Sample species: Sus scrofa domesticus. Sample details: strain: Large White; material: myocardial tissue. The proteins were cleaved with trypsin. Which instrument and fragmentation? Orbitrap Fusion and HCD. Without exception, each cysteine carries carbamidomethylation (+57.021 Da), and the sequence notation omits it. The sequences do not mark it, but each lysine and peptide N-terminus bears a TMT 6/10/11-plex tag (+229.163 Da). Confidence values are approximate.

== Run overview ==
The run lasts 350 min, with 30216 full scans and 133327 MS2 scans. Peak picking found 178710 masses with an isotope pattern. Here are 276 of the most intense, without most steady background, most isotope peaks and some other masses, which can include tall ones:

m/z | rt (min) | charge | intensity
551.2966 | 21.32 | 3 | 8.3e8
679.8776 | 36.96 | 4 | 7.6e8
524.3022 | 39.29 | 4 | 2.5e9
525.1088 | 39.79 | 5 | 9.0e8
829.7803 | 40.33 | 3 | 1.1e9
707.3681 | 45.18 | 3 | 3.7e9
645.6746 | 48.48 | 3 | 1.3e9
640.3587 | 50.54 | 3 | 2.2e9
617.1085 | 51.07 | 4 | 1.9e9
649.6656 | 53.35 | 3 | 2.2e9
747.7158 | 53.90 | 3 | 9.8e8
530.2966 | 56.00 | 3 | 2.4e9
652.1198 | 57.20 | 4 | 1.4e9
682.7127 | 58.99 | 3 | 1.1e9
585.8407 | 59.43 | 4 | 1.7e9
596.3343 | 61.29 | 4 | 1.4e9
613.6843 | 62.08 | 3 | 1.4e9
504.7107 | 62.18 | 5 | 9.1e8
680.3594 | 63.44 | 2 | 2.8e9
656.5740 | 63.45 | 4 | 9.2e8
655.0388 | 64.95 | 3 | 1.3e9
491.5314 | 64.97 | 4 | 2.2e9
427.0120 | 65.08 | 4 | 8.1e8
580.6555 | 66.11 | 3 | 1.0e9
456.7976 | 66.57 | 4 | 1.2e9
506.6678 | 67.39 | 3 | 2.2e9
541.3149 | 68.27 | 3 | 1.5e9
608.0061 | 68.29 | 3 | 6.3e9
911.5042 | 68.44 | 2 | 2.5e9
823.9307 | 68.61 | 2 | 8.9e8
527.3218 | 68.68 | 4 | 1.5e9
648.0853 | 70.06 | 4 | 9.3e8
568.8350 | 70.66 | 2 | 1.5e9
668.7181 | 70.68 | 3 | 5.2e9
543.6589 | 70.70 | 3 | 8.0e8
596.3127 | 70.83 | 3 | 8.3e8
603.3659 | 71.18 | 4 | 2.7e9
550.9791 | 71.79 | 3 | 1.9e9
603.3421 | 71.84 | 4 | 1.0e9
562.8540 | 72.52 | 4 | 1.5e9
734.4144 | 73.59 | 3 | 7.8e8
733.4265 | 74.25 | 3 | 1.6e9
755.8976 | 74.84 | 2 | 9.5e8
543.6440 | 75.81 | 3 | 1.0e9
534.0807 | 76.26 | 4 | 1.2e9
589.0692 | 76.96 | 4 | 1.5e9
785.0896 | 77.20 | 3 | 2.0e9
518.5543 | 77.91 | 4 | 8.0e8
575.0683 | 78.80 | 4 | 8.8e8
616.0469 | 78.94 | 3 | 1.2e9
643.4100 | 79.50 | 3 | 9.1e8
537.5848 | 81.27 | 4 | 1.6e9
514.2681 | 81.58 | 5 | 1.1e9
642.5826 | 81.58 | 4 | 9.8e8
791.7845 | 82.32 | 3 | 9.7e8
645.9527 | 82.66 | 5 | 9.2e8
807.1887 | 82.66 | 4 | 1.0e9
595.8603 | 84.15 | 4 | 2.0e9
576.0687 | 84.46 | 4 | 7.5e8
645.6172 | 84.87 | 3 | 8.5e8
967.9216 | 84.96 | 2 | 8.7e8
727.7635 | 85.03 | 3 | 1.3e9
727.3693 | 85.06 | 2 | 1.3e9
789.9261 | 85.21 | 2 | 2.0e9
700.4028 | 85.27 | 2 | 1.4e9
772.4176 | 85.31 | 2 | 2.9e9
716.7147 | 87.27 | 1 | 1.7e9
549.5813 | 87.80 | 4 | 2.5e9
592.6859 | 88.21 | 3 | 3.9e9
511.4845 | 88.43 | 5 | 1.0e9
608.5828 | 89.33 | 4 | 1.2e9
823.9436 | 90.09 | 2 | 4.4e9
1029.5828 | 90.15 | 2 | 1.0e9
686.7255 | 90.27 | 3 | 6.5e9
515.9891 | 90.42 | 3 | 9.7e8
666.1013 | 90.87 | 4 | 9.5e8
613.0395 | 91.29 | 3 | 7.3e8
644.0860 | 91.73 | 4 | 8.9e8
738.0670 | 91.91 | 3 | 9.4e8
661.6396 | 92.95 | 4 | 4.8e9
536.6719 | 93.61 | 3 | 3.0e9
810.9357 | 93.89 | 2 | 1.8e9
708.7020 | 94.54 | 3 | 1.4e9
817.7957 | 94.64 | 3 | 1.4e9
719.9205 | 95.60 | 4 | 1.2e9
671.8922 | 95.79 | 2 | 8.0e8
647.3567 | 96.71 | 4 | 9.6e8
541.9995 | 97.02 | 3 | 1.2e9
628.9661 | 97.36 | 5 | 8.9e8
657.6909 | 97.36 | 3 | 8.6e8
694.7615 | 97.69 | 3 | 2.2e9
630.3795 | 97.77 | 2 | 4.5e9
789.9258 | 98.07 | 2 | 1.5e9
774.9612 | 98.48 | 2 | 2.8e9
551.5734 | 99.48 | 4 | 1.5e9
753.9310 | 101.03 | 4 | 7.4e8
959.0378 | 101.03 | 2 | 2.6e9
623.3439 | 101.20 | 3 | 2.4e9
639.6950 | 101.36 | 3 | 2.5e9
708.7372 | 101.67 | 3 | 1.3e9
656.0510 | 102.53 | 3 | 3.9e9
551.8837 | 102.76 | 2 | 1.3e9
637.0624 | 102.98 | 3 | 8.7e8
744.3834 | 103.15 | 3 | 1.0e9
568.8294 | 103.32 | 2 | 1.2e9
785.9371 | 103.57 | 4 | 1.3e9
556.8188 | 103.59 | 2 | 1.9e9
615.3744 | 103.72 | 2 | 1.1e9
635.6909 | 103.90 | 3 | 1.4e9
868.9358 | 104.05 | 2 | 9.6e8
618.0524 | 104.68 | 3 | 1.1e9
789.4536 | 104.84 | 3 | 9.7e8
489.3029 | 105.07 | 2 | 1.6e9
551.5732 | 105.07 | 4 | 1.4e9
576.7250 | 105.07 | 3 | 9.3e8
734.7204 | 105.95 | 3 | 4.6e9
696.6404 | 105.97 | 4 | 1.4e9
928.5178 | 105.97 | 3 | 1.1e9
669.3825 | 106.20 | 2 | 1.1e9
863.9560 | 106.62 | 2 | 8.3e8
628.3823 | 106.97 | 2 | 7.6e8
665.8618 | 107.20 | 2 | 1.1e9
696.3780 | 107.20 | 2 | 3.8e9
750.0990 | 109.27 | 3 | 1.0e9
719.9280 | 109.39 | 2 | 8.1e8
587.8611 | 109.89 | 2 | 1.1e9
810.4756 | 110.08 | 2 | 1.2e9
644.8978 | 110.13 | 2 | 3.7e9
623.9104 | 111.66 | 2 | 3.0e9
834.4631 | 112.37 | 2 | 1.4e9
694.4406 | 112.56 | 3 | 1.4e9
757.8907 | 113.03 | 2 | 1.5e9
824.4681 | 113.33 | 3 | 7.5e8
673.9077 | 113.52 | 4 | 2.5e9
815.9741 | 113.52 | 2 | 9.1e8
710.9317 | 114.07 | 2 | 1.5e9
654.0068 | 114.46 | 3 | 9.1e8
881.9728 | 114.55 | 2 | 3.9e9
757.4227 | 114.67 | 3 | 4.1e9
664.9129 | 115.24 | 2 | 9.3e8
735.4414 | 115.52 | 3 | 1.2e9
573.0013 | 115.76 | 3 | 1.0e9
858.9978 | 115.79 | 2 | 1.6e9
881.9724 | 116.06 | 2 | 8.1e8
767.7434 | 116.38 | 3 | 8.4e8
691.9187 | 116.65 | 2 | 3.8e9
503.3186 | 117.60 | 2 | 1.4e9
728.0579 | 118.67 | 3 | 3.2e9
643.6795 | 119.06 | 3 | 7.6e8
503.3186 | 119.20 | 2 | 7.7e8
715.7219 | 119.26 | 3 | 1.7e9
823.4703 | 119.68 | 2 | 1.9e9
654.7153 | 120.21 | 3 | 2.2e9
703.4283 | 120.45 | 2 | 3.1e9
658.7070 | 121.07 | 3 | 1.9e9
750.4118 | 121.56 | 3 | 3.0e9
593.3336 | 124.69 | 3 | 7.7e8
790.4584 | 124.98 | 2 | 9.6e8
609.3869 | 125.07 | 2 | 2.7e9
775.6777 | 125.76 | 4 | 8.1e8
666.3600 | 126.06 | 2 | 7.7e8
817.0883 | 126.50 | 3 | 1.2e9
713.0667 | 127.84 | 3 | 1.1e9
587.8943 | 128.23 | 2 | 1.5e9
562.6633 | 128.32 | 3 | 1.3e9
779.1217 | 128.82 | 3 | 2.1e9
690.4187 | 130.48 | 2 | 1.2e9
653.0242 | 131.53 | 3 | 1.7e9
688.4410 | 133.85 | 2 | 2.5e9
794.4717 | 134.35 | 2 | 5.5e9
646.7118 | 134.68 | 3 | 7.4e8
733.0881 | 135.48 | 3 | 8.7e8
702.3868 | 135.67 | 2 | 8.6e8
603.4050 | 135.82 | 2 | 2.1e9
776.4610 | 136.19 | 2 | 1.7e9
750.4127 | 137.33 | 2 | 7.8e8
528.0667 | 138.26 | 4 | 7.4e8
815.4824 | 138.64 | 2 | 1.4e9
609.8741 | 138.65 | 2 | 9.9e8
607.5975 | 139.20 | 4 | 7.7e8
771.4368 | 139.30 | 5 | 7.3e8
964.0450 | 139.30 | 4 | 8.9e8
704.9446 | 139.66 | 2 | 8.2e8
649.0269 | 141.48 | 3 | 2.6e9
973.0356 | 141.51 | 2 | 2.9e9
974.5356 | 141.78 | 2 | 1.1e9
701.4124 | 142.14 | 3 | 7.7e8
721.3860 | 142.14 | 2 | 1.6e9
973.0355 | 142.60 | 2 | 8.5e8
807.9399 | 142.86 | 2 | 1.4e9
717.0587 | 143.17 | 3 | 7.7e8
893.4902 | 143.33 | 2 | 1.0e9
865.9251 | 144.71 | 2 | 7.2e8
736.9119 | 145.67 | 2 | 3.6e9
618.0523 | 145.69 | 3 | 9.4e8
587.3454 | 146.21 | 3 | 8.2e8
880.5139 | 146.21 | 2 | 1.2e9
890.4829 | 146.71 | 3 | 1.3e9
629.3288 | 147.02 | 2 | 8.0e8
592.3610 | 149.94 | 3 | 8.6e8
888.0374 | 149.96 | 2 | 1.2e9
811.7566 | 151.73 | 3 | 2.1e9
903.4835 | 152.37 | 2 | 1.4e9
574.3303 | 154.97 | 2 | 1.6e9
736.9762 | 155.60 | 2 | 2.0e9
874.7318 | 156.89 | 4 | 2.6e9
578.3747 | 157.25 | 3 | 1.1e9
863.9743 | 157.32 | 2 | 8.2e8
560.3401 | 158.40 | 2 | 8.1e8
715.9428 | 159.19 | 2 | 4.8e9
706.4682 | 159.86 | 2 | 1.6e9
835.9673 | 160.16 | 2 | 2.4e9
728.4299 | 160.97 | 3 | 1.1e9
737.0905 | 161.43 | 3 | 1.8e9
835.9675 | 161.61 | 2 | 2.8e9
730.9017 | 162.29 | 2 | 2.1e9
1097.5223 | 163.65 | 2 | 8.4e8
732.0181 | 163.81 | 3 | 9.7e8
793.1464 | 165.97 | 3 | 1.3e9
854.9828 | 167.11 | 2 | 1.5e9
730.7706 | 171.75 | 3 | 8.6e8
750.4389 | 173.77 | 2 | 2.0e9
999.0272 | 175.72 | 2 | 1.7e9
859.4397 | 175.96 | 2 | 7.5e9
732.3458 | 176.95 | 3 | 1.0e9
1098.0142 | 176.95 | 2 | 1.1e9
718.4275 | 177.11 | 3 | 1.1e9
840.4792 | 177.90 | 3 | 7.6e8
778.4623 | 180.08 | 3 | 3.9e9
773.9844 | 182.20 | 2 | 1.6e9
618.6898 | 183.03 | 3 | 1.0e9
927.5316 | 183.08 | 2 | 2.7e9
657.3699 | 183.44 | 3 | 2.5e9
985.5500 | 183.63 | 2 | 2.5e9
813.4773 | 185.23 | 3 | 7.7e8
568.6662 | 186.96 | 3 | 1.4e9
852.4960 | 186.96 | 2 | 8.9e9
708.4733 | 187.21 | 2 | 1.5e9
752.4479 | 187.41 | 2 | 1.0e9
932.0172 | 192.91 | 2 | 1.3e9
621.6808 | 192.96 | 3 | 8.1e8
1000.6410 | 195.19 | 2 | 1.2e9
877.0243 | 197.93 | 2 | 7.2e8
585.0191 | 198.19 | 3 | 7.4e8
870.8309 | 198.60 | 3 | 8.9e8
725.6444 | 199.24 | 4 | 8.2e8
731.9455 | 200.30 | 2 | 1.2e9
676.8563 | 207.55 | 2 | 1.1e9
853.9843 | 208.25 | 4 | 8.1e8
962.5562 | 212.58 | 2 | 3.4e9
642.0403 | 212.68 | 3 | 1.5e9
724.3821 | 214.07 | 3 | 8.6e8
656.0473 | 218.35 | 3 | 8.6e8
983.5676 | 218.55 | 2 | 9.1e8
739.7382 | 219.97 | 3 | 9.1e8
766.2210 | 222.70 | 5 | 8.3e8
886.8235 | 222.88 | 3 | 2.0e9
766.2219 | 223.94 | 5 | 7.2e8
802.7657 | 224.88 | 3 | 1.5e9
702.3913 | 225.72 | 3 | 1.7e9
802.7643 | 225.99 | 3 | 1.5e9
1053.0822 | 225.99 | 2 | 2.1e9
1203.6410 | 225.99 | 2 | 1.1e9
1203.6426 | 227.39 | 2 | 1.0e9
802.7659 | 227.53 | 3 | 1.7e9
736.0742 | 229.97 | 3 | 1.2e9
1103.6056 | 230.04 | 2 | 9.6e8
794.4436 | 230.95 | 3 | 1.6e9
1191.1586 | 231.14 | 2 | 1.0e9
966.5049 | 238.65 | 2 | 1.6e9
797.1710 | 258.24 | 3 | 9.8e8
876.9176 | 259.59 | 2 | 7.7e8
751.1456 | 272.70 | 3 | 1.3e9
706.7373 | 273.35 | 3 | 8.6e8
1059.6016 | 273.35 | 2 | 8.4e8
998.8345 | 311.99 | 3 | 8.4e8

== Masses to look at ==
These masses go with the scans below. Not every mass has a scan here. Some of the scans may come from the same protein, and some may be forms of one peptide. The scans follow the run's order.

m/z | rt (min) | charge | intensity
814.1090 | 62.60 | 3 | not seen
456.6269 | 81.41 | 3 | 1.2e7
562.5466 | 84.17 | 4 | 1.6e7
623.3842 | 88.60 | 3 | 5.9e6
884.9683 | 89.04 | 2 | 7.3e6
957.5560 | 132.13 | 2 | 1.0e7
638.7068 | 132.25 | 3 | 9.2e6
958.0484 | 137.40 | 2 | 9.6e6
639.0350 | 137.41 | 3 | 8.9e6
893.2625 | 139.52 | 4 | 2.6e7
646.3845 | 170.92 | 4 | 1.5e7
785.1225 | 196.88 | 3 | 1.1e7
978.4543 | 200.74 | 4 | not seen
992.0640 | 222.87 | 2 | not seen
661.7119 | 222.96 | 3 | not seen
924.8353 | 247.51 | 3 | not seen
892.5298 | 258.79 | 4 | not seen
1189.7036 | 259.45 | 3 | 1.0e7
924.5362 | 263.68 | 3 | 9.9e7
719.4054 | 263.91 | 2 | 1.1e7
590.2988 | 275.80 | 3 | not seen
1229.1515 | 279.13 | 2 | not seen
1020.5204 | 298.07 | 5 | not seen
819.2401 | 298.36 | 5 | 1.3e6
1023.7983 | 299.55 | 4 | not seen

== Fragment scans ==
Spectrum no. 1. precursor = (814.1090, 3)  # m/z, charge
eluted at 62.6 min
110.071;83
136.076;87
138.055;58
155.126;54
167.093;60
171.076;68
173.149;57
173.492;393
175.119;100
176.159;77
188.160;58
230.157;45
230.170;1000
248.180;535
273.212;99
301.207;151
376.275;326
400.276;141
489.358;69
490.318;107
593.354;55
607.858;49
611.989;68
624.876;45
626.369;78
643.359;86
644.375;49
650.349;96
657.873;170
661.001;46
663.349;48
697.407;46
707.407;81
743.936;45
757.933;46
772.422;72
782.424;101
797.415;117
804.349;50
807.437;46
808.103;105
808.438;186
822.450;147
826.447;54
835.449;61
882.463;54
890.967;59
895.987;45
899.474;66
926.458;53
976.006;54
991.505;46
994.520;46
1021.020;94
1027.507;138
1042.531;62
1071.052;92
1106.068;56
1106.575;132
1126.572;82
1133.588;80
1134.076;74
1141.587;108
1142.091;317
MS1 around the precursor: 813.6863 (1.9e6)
Candidate: AVNEQGKEVTEFCNK (99%)
Source protein: Prostaglandin E synthase 2 (A0A8D1SPP1)
Annotation: 230.170 cleaved tag, 376.275 y1, 808.438 precursor-NH3 3+, 657.873 b8 2+, 301.207 b1, 822.450 b11 2+, 400.276 b2, 1027.507 y6, 797.415 y4, 490.318 y2, 808.103 precursor-H2O 3+, 273.212 a1, 650.349 y3, 1021.020 y13 2+, 643.359 b4, 1126.572 y7, 707.407 b9 2+, 899.474 y11 2+, 835.449 y10 2+, 890.967 y11-NH3 2+, 593.354 b7 2+, 826.447 y10-H2O 2+, 976.006 b13 2+, 926.458 y5, 757.933 b10 2+, 895.987 b12 2+

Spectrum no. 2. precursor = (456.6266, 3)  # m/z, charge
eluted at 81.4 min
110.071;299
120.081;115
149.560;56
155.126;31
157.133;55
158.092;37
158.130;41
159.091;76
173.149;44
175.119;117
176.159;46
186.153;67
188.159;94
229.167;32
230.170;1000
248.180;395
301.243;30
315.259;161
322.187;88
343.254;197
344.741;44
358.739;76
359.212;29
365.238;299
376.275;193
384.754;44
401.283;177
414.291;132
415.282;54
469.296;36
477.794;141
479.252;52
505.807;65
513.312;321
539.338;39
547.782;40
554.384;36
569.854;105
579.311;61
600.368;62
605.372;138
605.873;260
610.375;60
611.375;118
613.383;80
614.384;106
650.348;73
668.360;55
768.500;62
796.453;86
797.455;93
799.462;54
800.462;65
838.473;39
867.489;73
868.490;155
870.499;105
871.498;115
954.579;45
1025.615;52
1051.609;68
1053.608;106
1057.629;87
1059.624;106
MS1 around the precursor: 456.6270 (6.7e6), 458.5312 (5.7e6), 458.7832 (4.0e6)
Candidate: IAEHRRK (85%)
Source protein: Suppression of tumorigenicity 13 (Colon carcinoma) (Hsp70 interacting protein) (ST13, A0A0B8RVG5)
Annotation: 230.170 cleaved tag, 513.312 y6 2+, 110.071 Imm-H, 343.254 b1, 376.275 y1, 315.259 a1, 477.794 y5 2+, 414.291 b2, 579.311 int. EHRR, 1025.615 y6, 954.579 y5, 344.741 y3 2+

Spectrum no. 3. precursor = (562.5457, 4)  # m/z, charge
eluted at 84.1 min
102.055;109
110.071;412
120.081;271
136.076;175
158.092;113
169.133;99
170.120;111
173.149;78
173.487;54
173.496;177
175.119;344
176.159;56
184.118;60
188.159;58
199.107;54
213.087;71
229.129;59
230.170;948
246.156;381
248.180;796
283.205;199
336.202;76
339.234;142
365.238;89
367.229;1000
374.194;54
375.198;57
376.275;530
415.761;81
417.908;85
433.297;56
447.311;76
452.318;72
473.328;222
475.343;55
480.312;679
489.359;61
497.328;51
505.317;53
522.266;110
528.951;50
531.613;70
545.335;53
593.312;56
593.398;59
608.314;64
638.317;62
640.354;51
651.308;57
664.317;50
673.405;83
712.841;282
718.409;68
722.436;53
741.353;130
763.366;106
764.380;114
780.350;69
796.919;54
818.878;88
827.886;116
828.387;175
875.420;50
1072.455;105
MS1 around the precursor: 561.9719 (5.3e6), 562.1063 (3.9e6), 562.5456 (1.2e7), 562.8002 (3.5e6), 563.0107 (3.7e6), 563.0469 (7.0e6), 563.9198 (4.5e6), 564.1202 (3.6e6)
Candidate: HLIETPVRYEEEFEAR (99%)
Source protein: Heat shock protein beta-3 (HSPB3, A0A8D1IH08)
Annotation: 367.229 b1, 230.170 cleaved tag, 480.312 b2, 110.071 Imm-H, 246.156 y2, 175.119 y1, 712.841 y11 2+, 120.081 Imm-F, 136.076 Imm-Y, 828.387 y13 2+ iso1, 339.234 a1, 827.886 y13 2+, 158.092 y1-NH3, 522.266 y4, 102.055 Imm-E, 763.366 y12 2+, 1072.455 y8, 818.878 y13-H2O 2+, 452.318 a2, 780.350 y6, 184.118 b1 2+, 229.129 y2-NH3, 593.398 b3, 375.198 y3, 651.308 y5, 199.107 int. TP, 722.436 b4, 875.420 y14-H2O 2+, 664.317 y10 2+

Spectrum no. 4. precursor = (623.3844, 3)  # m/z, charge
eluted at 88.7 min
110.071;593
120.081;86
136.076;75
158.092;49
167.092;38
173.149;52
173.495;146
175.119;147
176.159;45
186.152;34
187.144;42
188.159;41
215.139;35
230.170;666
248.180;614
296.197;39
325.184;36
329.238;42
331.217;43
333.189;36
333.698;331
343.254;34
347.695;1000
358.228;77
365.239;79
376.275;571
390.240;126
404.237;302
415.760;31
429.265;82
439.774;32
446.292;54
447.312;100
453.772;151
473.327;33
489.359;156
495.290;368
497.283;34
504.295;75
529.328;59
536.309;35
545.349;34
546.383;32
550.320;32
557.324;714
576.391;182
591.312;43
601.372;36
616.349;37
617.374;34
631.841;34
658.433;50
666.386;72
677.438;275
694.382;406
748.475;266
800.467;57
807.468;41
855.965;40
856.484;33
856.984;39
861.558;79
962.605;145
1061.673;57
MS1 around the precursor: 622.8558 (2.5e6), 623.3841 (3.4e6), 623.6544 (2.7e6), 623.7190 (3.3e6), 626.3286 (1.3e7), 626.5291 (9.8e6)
Candidate: QAQHIVTLATSIK (99%)
Source protein: Citramalyl-CoA lyase, mitochondrial (A0A480Y411)
Annotation: 347.695 b4 2+, 557.324 b3, 230.170 cleaved tag, 110.071 Imm-H, 376.275 y1, 694.382 b4, 495.290 b7-H2O 2+, 404.237 b5 2+, 677.438 y4, 748.475 y5, 576.391 y3, 489.359 y2, 453.772 b6 2+, 962.605 y7, 429.265 b2, 861.558 y6, 358.228 b1, 504.295 b7 2+, 666.386 a4, 529.328 a3, 1061.673 y8, 187.144 int. TL-CO, 807.468 b5, 215.139 int. TL, 617.374 precursor-H2O 3+

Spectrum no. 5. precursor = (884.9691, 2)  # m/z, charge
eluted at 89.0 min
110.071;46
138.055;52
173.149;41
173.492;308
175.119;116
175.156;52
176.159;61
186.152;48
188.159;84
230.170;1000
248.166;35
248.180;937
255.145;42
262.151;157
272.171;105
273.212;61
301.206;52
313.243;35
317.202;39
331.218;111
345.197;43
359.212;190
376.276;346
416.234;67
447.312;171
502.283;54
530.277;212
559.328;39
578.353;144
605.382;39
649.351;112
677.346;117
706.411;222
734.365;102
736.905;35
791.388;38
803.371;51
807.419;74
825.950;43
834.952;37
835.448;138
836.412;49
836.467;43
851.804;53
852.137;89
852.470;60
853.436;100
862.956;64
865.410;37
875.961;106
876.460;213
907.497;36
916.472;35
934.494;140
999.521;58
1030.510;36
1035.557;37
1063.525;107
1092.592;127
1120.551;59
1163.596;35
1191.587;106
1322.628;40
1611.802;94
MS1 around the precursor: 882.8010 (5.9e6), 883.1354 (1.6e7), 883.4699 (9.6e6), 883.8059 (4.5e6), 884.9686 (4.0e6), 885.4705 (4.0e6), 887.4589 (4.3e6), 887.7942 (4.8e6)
Candidate: EGNFGTVEGAMAK (99%)
Source protein: Prostaglandin E synthase 2 (A0A8D1SPP1)
Annotation: 230.170 cleaved tag, 376.276 y1, 706.411 y5, 876.460 precursor-NH3 2+, 530.277 b3, 359.212 b1, 447.312 y2, 578.353 y3, 835.448 y6, 1092.592 y9, 677.346 b4, 649.351 a4, 331.218 a1, 1063.525 b8, 875.961 precursor-H2O 2+, 1191.587 b10, 734.365 b5, 416.234 b2, 1120.551 b9, 502.283 a3, 1322.628 b11, 1163.596 a10, 916.472 b7-H2O

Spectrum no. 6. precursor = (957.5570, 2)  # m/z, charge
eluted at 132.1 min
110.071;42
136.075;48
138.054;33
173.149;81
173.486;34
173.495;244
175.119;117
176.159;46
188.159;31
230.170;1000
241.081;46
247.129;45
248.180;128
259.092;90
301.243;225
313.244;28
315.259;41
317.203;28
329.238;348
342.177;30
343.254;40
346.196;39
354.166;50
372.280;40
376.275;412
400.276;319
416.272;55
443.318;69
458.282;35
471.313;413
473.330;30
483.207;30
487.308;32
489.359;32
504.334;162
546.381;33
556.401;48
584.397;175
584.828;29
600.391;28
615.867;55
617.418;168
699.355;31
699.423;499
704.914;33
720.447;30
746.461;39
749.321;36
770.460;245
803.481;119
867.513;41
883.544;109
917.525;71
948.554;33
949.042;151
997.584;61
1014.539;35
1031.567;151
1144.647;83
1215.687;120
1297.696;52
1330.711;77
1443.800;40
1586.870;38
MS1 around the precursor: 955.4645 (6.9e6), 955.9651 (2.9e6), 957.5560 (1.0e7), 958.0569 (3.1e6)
Candidate: VAAIDALNNGELQK (99%)
Source protein: Suppression of tumorigenicity 13 (Colon carcinoma) (Hsp70 interacting protein) (ST13, A0A0B8RVG5)
Annotation: 230.170 cleaved tag, 699.423 b5, 471.313 b3, 376.275 y1, 329.238 b1, 400.276 b2, 770.460 b6, 301.243 a1, 584.397 b4, 617.418 y3, 504.334 y2, 949.042 precursor-NH3 2+, 1031.567 y7, 1215.687 y9, 803.481 y5, 883.544 b7, 1144.647 y8, 1330.711 y10, 917.525 y6, 443.318 a3, 997.584 b8, 1297.696 b11, 556.401 a4, 372.280 a2, 1443.800 y11, 746.461 y4, 1014.539 y7-NH3, 948.554 precursor-H2O 2+, 487.308 y2-NH3, 342.177 int. LNN, 600.391 y3-NH3

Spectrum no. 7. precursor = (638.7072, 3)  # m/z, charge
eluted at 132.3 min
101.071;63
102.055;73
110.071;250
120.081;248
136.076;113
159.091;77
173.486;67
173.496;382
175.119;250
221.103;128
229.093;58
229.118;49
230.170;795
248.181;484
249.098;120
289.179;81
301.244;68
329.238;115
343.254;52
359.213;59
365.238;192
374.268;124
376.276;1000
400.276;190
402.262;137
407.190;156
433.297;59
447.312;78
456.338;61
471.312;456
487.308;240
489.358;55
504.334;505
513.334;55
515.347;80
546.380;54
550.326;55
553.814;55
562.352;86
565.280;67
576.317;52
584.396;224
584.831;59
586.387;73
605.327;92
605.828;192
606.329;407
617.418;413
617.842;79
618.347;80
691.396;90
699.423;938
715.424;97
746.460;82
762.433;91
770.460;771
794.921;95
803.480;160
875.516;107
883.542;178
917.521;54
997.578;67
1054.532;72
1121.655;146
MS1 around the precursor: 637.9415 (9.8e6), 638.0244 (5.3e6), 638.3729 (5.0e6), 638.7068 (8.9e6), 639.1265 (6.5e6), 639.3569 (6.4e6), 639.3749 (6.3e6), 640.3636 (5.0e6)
Same neutral mass as scan 6, at another charge and at about the same time. The peaks in common include scan 6's b7, b8, y1, y2, y3, y4, y5 and y6.
Candidate: VAAIDALNNGELQK (99%)
Source protein: Suppression of tumorigenicity 13 (Colon carcinoma) (Hsp70 interacting protein) (ST13, A0A0B8RVG5)
Annotation: 376.276 y1, 699.423 b5, 230.170 cleaved tag, 770.460 b6, 504.334 y2, 471.312 b3, 617.418 y3, 487.308 y2-NH3, 584.396 b4, 400.276 b2, 883.542 b7, 803.480 y5, 329.238 b1, 746.460 y4, 102.055 Imm-E, 301.244 a1, 997.578 b8, 101.071 Imm-Q, 229.093 int. NN, 917.521 y6, 229.118 int. ID

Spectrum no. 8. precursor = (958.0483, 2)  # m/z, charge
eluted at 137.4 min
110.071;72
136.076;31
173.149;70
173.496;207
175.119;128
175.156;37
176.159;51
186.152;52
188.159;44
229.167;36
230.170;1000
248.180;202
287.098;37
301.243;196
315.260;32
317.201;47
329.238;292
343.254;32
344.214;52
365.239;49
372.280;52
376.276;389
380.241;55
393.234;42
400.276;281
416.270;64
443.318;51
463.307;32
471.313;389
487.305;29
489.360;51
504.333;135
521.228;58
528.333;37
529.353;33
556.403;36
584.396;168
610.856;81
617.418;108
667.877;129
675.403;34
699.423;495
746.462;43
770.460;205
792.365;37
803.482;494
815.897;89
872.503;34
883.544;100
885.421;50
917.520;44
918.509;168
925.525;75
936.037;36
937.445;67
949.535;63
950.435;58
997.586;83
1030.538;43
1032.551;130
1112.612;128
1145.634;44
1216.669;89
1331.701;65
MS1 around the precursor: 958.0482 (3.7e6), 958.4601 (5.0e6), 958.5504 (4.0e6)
Relative to scan 7, the neutral mass is about 0.98 Da heavier. The peaks in common include that scan's b6, b7, b8, y1, y2, y3, y4 and y5. Moved by the same mass: scan 7's y6 to 918.509.
Candidate: VAAIDALNN[Deamidated]GELQK (99%)
Source protein: Suppression of tumorigenicity 13 (Colon carcinoma) (Hsp70 interacting protein) (ST13, A0A0B8RVG5)
Annotation: 230.170 cleaved tag, 699.423 b5, 803.482 y5, 376.276 y1, 471.313 b3, 329.238 b1, 400.276 b2, 770.460 b6, 301.243 a1, 584.396 b4, 918.509 y6, 504.333 y2, 1032.551 y7, 1112.612 b9, 617.418 y3, 883.544 b7, 1216.669 y9, 997.586 b8, 1331.701 y10, 949.535 precursor-NH3 2+, 372.280 a2, 443.318 a3, 1145.634 y8, 746.462 y4, 287.098 int. NN[Deamidated]G, 556.403 a4, 487.305 y2-NH3

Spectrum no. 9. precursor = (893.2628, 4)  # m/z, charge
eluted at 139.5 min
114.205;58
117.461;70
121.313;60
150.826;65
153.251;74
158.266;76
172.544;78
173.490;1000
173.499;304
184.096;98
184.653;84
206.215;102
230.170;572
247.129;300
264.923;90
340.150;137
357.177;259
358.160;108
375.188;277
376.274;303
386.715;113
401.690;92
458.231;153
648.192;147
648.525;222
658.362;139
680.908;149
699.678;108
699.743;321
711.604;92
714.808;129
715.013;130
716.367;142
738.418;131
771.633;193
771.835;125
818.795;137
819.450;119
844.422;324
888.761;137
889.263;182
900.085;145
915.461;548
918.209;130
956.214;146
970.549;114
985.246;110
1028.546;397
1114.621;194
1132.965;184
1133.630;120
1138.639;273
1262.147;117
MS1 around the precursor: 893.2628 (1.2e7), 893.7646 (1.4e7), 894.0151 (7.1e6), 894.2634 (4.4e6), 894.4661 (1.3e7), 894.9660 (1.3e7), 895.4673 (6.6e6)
Candidate: not identified

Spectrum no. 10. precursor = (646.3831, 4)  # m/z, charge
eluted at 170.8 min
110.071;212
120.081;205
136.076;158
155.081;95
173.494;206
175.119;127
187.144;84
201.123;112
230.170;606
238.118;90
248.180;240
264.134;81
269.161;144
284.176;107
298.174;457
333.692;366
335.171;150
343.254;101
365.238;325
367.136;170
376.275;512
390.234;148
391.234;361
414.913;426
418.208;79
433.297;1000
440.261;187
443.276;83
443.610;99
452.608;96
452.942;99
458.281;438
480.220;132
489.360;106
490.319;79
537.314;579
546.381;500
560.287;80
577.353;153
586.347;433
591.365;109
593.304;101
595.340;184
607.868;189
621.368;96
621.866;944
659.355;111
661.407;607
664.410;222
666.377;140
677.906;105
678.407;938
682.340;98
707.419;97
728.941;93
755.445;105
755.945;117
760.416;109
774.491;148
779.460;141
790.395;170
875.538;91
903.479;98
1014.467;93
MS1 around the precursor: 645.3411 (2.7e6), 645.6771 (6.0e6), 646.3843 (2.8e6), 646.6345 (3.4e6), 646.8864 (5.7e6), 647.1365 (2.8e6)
Candidate: LDHALYALPGPTTLDLGKAR via the M+2 peak (45%)
Source protein: Heat shock protein beta-3 (HSPB3, A0A8D1IH08), if the peptide is right
Annotation: 230.170 cleaved tag, 298.174 b3 2+, 458.281 b2, 333.692 b4 2+, 110.071 Imm-H, 595.340 b3, 136.076 Imm-Y, 390.234 b5 2+, 779.460 b5, 666.377 b4, 175.119 y1, 343.254 b1

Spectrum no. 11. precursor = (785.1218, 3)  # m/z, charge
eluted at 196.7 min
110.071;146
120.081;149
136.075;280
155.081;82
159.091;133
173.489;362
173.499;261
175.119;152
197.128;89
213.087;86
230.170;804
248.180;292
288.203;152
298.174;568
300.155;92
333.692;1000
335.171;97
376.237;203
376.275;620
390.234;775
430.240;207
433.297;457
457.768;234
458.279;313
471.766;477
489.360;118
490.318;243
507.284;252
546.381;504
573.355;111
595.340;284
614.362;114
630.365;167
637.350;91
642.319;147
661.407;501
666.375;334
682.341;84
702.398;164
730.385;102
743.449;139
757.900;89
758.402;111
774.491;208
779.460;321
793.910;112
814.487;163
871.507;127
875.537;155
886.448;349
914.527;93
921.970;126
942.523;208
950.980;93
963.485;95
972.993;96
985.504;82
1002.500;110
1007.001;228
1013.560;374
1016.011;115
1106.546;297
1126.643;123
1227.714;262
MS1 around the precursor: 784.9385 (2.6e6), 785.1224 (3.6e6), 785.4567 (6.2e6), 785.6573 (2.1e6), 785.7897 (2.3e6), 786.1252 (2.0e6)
Candidate: LDHALYALPGPTTLDLGK (99%)
Source protein: Heat shock protein beta-3 (HSPB3, A0A8D1IH08)
Annotation: 333.692 b4 2+, 230.170 cleaved tag, 390.234 b5 2+, 376.275 y1, 298.174 b3 2+, 546.381 y3, 661.407 y4, 471.766 b6 2+, 433.297 y2, 1013.560 b7, 666.375 b4, 779.460 b5, 458.279 b2, 595.340 b3, 136.075 Imm-Y, 1227.714 y10, 507.284 b7 2+, 774.491 y5, 942.523 b6, 875.537 y6, 110.071 Imm-H, 871.507 y15-NH3 2+, 1126.643 b8, 614.362 y10 2+, 914.527 a6, 300.155 int. PTT, 155.081 int. PG

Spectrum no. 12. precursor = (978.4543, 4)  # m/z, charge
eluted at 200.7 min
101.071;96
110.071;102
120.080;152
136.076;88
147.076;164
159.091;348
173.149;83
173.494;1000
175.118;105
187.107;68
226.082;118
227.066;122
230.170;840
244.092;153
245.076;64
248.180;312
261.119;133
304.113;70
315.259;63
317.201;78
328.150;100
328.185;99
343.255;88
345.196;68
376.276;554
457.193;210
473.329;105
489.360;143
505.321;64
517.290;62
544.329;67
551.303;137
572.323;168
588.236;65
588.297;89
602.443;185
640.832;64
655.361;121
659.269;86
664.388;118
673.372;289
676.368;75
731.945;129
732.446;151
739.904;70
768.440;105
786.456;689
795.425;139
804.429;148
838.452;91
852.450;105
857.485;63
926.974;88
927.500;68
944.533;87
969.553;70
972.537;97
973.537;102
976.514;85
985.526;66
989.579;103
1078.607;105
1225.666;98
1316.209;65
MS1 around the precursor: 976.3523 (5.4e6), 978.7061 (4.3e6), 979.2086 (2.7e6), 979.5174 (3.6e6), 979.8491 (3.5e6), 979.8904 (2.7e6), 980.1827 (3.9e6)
Candidate: no reliable match

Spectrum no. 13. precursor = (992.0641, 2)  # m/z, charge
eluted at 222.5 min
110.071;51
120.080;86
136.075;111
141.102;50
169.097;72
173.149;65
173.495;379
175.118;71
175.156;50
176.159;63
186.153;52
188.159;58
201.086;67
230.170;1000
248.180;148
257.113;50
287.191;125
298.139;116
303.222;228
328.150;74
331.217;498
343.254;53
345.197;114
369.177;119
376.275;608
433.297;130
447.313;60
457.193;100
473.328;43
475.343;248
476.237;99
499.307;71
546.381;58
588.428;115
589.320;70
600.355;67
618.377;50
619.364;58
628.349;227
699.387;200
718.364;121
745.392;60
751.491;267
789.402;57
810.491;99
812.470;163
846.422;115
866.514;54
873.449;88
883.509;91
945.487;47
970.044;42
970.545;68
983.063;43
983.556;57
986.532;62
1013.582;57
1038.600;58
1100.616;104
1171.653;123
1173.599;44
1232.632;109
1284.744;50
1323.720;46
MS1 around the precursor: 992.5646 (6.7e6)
Candidate: TPAEALASFDYIVK (99%)
Source protein: Prostaglandin E synthase 2 (A0A8D1SPP1)
Annotation: 230.170 cleaved tag, 376.275 y1, 331.217 b1, 751.491 y4, 475.343 y2, 303.222 a1, 628.349 b4, 699.387 b5, 812.470 b6, 1171.653 y8, 369.177 int. PAEA, 298.139 int. PAE, 588.428 y3, 136.075 Imm-Y, 1232.632 b10, 1100.616 y7, 883.509 b7, 120.080 Imm-F, 169.097 int. PA, 499.307 b3, 970.545 b8, 600.355 a4, 201.086 int. AE, 983.556 precursor-NH3 2+, 1013.582 y6, 866.514 y5, 1284.744 y9, 141.102 int. PA-CO, 983.063 precursor-H2O 2+

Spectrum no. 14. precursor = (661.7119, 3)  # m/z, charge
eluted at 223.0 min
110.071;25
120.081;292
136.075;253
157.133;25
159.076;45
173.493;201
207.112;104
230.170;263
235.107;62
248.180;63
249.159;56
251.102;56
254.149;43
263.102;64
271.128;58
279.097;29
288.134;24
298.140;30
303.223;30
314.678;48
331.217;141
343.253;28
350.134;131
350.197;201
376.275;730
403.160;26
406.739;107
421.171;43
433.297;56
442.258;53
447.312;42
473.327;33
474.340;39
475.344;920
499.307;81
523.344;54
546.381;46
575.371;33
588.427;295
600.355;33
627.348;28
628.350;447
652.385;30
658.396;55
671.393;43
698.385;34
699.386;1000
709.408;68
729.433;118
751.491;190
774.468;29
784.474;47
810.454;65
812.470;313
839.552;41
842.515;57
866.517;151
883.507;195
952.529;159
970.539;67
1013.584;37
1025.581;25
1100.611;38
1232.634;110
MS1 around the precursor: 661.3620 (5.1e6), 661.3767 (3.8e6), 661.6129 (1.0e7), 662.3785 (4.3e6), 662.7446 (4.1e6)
Same neutral mass as scan 13, in a different charge state and at about the same time. The peaks in common include scan 13's b10, y1, y2, y3, y4, y5, y6 and y7.
Candidate: TPAEALASFDYIVK (99%)
Source protein: Prostaglandin E synthase 2 (A0A8D1SPP1)
Annotation: 699.386 b5, 475.344 y2, 376.275 y1, 628.350 b4, 812.470 b6, 588.427 y3, 120.081 Imm-F, 230.170 cleaved tag, 136.075 Imm-Y, 883.507 b7, 751.491 y4, 952.529 b8-H2O, 866.517 y5, 331.217 b1, 350.134 int. SFD, 1232.634 b10, 207.112 int. SF-CO, 499.307 b3, 970.539 b8, 263.102 int. FD, 235.107 int. SF, 251.102 int. DY-CO, 784.474 a6, 159.076 int. AS, 421.171 int. ASFD, 671.393 a5, 1100.611 y7, 1013.584 y6, 600.355 a4, 298.140 int. PAE, 303.223 a1, 279.097 int. DY

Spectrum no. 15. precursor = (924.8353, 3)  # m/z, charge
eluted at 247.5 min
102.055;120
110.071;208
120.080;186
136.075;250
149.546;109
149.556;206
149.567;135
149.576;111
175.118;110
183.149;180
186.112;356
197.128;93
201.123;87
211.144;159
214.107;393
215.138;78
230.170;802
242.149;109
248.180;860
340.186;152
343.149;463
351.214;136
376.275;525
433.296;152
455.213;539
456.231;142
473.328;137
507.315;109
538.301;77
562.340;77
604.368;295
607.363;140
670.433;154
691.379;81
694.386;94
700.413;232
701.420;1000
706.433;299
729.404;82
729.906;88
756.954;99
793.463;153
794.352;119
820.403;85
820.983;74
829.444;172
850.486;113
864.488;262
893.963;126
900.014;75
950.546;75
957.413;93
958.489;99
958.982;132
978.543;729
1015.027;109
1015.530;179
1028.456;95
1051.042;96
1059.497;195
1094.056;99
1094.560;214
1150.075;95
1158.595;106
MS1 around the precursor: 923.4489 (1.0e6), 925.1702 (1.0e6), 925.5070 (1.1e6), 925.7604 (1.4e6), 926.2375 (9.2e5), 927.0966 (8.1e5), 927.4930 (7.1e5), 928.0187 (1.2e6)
Candidate: TYLVSGQPLEDIVTYYPPMK (99%)
Source protein: Prostaglandin E synthase 2 (A0A8D1SPP1)
Annotation: 701.420 y4, 230.170 cleaved tag, 978.543 b7, 455.213 int. PLED, 376.275 y1, 706.433 b4, 604.368 y3, 864.488 y5, 136.075 Imm-Y, 793.463 b5, 340.186 int. PLE, 607.363 b3, 351.214 y4 2+, 102.055 Imm-E, 850.486 b6, 507.315 y2, 950.546 a7

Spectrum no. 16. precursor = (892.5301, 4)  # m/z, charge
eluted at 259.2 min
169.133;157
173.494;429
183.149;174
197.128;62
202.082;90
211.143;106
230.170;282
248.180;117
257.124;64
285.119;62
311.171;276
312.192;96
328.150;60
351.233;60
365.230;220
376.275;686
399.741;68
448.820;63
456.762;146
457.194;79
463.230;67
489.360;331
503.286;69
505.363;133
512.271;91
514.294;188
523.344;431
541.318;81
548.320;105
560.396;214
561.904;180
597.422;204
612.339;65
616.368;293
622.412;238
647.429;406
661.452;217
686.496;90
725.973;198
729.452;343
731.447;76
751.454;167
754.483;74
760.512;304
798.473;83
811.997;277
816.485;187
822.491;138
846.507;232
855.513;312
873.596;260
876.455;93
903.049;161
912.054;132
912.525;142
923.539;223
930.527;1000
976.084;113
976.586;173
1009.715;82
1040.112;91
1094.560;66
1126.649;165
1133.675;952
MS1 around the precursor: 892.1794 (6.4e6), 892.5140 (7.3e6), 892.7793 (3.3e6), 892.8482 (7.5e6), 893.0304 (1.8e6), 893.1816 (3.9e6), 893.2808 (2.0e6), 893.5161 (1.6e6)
Candidate: KVPILLAQEGDSLQQLNDSSVIISALK (99%)
Source protein: Prostaglandin E synthase 2 (A0A8D1SPP1)
Annotation: 376.275 y1, 647.429 y4, 489.360 y2, 855.513 b12 2+, 760.512 y5, 230.170 cleaved tag, 811.997 b11 2+, 873.596 y6, 846.507 b12-H2O 2+, 661.452 b8 2+, 560.396 y3, 597.422 b7 2+, 725.973 b9 2+, 561.904 b6 2+, 976.586 b14 2+ iso1, 903.049 b13-H2O 2+, 505.363 b5 2+, 912.054 b13 2+, 976.084 b14 2+, 1040.112 b15 2+, 686.496 b2, 1009.715 b5, 754.483 b10 2+, 448.820 b4 2+

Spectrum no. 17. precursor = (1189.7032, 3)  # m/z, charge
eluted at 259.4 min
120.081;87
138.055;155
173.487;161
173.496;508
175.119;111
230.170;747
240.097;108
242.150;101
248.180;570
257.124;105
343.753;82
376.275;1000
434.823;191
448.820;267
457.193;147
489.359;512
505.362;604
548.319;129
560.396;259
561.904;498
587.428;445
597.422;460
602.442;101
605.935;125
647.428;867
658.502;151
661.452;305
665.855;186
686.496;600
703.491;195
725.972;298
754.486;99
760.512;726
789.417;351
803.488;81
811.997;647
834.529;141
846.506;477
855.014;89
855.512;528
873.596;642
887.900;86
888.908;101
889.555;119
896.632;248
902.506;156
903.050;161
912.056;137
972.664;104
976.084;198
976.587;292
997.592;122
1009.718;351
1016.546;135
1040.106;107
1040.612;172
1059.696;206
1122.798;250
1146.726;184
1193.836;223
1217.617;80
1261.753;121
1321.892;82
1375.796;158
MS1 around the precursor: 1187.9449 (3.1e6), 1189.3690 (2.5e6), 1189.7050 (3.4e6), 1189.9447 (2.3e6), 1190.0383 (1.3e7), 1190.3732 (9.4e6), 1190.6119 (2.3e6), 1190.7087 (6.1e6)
Same neutral mass as scan 16, at another charge and at about the same time. Recurring here: that scan's b14 2+, b15 2+, y1, y2, y3, y4, y5 and y6.
Candidate: KVPILLAQEGDSLQQLNDSSVIISALK (99%)
Source protein: Prostaglandin E synthase 2 (A0A8D1SPP1)
Annotation: 376.275 y1, 647.428 y4, 230.170 cleaved tag, 760.512 y5, 811.997 b11 2+, 873.596 y6, 505.362 b5 2+, 686.496 b2, 855.512 b12 2+, 489.359 y2, 561.904 b6 2+, 846.506 b12-H2O 2+, 597.422 b7 2+, 587.428 b1, 1009.718 b5, 661.452 b8 2+, 725.972 b9 2+, 976.587 b14 2+ iso1, 448.820 b4 2+, 560.396 y3, 1122.798 b6, 896.632 b4, 1193.836 b7, 1059.696 y8, 976.084 b14 2+, 1146.726 y9, 1040.612 b15 2+ iso1, 903.050 b13-H2O 2+, 1375.796 y11, 658.502 a2, 912.056 b13 2+, 1261.753 y10, 1040.106 b15 2+, 257.124 int. QQ, 972.664 y7, 242.150 int. LQ, 754.486 b10 2+, 343.753 b2 2+, 1321.892 b8, 803.488 b11-NH3 2+

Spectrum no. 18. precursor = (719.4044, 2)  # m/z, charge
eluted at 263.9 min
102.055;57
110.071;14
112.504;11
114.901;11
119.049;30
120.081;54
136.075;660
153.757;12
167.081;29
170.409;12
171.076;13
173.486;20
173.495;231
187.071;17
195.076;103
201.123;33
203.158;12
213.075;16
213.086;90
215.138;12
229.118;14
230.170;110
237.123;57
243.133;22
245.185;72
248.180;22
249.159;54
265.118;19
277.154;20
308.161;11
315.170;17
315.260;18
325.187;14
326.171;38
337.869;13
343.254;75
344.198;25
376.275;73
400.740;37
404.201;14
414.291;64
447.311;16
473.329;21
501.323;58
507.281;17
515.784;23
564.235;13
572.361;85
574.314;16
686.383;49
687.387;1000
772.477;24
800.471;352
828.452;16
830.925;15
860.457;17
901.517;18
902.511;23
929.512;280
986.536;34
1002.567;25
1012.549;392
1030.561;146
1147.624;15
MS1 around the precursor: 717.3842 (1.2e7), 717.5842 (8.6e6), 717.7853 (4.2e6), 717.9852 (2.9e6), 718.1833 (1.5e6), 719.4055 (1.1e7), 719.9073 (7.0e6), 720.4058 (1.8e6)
Candidate: not identified

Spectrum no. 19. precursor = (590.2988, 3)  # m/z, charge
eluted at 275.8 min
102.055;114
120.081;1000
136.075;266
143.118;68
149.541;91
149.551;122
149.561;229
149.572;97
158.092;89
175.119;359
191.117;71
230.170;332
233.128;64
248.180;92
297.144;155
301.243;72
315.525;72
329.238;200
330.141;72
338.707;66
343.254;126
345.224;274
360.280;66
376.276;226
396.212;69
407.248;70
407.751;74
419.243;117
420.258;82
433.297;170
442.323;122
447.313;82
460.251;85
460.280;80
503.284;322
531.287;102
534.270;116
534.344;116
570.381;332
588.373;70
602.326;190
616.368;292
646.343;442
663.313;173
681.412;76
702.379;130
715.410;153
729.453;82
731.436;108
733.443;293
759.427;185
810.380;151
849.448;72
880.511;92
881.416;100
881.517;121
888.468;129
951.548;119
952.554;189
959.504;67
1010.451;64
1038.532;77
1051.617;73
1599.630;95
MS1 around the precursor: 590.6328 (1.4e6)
Candidate: VMEGLEAFEDLMR (99%)
Source protein: Prostaglandin E synthase 2 (A0A8D1SPP1)
Annotation: 120.081 Imm-F, 646.343 b4, 175.119 y1, 230.170 cleaved tag, 329.238 b1, 759.427 b5, 663.313 y5, 810.380 y6, 888.468 b6, 419.243 y3, 534.270 y4, 102.055 Imm-E, 731.436 a5, 881.416 y7, 158.092 y1-NH3, 460.280 b2, 301.243 a1, 959.504 b7, 1010.451 y8
Probable co-eluting peptide: VIQYFAVIAAIGDR (3+), giving 442.323 b2, 460.251 y4, 531.287 y5, 570.381 b3, 602.326 y6, 715.410 y7, 733.443 b4, 880.511 b5, 951.548 b6

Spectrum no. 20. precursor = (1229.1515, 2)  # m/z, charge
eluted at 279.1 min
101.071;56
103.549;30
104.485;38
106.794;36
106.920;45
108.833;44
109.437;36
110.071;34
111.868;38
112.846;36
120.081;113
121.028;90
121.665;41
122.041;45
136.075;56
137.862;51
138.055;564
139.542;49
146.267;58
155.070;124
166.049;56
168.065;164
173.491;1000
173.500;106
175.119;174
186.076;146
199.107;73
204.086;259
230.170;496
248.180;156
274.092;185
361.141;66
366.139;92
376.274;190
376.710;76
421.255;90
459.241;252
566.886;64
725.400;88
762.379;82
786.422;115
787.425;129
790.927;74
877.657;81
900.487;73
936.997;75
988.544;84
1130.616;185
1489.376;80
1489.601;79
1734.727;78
Candidate: NDVLDSLGVNPDLLPEDFVR via the M+1 peak (75%)
Source protein: SUMO-activating enzyme subunit 1 (SAE1, A0A5G2QL83), if the peptide is right
Annotation: 230.170 cleaved tag, 459.241 b2, 175.119 y1, 787.425 b5 iso1, 786.422 b5, 120.081 Imm-F, 421.255 y3, 988.544 y8, 762.379 y6

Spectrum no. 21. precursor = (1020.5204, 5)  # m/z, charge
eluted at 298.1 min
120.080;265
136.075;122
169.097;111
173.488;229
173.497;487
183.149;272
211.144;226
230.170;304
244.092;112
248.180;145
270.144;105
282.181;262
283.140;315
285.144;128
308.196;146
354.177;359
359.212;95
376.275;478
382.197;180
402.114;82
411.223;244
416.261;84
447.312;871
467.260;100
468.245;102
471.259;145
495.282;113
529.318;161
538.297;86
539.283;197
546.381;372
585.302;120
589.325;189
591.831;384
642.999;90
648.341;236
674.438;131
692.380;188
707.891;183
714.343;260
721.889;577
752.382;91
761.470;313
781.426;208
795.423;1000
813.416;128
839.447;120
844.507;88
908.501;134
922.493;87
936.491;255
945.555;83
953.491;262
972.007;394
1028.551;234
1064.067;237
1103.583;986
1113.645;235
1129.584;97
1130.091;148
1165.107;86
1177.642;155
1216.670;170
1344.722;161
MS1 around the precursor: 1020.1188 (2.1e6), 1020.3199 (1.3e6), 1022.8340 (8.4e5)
Candidate: unknown

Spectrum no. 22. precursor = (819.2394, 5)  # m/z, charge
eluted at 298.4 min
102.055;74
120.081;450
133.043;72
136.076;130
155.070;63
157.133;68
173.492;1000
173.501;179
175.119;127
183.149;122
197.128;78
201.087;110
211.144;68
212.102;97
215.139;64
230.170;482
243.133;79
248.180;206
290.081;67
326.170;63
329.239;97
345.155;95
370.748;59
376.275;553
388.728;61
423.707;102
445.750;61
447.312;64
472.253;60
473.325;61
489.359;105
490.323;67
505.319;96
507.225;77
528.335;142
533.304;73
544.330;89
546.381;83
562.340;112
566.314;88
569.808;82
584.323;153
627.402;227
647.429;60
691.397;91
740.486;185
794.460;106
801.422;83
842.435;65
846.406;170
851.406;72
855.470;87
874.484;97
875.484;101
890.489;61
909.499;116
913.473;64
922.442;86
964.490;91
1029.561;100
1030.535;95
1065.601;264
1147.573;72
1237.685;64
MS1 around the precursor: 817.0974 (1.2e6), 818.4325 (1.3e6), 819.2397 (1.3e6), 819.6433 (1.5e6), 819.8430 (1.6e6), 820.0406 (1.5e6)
Candidate: VAAGVLCELAQDKEAAEAIEAEGATAPLTELLHSR (90%)
Source protein: Catenin beta 1 (CTNNB1, F6QAP1)
Annotation: 230.170 cleaved tag, 1065.601 y9, 627.402 b5, 740.486 b6, 528.335 b4, 175.119 y1, 1029.561 b8, 329.239 b1, 855.470 y7, 102.055 Imm-E, 533.304 y9 2+, 133.043 Imm-C(cam), 1237.685 y11

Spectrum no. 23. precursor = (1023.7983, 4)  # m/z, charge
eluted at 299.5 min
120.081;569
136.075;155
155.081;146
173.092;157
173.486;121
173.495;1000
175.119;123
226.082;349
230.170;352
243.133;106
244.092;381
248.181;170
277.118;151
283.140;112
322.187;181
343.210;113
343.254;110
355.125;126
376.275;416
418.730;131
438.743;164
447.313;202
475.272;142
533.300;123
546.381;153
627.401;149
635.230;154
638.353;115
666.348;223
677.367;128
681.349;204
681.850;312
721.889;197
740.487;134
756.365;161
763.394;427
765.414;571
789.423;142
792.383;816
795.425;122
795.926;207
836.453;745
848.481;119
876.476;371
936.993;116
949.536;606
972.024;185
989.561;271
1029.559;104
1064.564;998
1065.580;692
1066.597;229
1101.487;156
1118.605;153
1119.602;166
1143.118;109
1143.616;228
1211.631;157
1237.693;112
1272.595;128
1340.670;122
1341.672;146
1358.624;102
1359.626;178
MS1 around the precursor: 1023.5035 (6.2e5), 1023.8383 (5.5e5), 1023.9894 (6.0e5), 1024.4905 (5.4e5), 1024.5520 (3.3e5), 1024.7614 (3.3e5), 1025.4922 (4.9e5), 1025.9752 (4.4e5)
The same neutral mass as scan 22, in a different charge state. Recurring here: that scan's b5, b6, b8, y1, y9 2+ and y11.
Candidate: VAAGVLCELAQDKEAAEAIEAEGATAPLTELLHSR (60%)
Source protein: Catenin beta 1 (CTNNB1, F6QAP1), if the peptide is right
Annotation: 230.170 cleaved tag, 1143.616 b18 2+ iso1, 972.024 b14 2+, 1119.602 y10-NH3, 627.401 b5, 740.487 b6, 175.119 y1, 533.300 y9 2+, 1237.693 y11, 1143.118 b18 2+, 1029.559 b8
Probable co-eluting peptide: ANFSNILENEFTVSGLTEDAAYEFR (3+), giving 322.187 y2, 756.365 y6, 763.394 b5, 876.476 b6, 989.561 b7, 1101.487 y9, 1118.605 b8, 1358.624 y12

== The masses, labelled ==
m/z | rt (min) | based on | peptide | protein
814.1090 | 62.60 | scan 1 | AVNEQGKEVTEFCNK | Prostaglandin E synthase 2 (A0A8D1SPP1)
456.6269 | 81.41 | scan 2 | IAEHRRK | ST13
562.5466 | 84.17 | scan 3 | HLIETPVRYEEEFEAR | HSPB3
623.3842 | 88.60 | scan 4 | QAQHIVTLATSIK | Citramalyl-CoA lyase, mitochondrial (A0A480Y411)
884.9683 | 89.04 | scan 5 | EGNFGTVEGAMAK | Prostaglandin E synthase 2 (A0A8D1SPP1)
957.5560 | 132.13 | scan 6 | VAAIDALNNGELQK | ST13
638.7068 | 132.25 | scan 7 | VAAIDALNNGELQK | ST13
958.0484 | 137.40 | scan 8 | VAAIDALNN[Deamidated]GELQK | ST13
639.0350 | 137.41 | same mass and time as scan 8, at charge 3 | VAAIDALNN[Deamidated]GELQK | ST13
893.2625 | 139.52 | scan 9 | unknown | -
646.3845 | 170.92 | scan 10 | LDHALYALPGPTTLDLGKAR via the M+2 peak (only a guess) | HSPB3, if the peptide is right
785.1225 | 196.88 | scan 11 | LDHALYALPGPTTLDLGK | HSPB3
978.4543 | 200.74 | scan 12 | unknown | -
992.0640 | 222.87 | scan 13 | TPAEALASFDYIVK | Prostaglandin E synthase 2 (A0A8D1SPP1)
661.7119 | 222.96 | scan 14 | TPAEALASFDYIVK | Prostaglandin E synthase 2 (A0A8D1SPP1)
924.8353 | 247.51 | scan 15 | TYLVSGQPLEDIVTYYPPMK | Prostaglandin E synthase 2 (A0A8D1SPP1)
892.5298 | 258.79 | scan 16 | KVPILLAQEGDSLQQLNDSSVIISALK | Prostaglandin E synthase 2 (A0A8D1SPP1)
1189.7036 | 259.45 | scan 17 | KVPILLAQEGDSLQQLNDSSVIISALK | Prostaglandin E synthase 2 (A0A8D1SPP1)
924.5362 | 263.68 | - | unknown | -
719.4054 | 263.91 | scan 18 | unknown | -
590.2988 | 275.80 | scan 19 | VMEGLEAFEDLMR | Prostaglandin E synthase 2 (A0A8D1SPP1)
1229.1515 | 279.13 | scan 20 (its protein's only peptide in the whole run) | NDVLDSLGVNPDLLPEDFVR via the M+1 peak (uncertain) | SAE1, if the peptide is right (rests on one peptide)
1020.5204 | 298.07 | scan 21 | unknown | -
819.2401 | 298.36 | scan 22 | VAAGVLCELAQDKEAAEAIEAEGATAPLTELLHSR | CTNNB1
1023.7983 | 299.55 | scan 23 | VAAGVLCELAQDKEAAEAIEAEGATAPLTELLHSR (uncertain) | CTNNB1, if the peptide is right

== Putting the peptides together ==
- Scans 1, 5, 13, 14, 15, 16, 17 and 19: 6 peptides of Prostaglandin E synthase 2 (A0A8D1SPP1). These scans cover residues 180-241, 286-312 and 376-388 of its 408 residues.
- Scans 2, 6, 7 and 8: 2 peptides of Suppression of tumorigenicity 13 (Colon carcinoma) (Hsp70 interacting protein) (ST13, A0A0B8RVG5). These scans cover residues 119-132 and 231-237 of its 369 residues.
- Scans 3 and 11: 2 peptides of Heat shock protein beta-3 (HSPB3, A0A8D1IH08). These scans cover residues 8-23 and 30-47 of its 150 residues. Scan 10 may belong here too.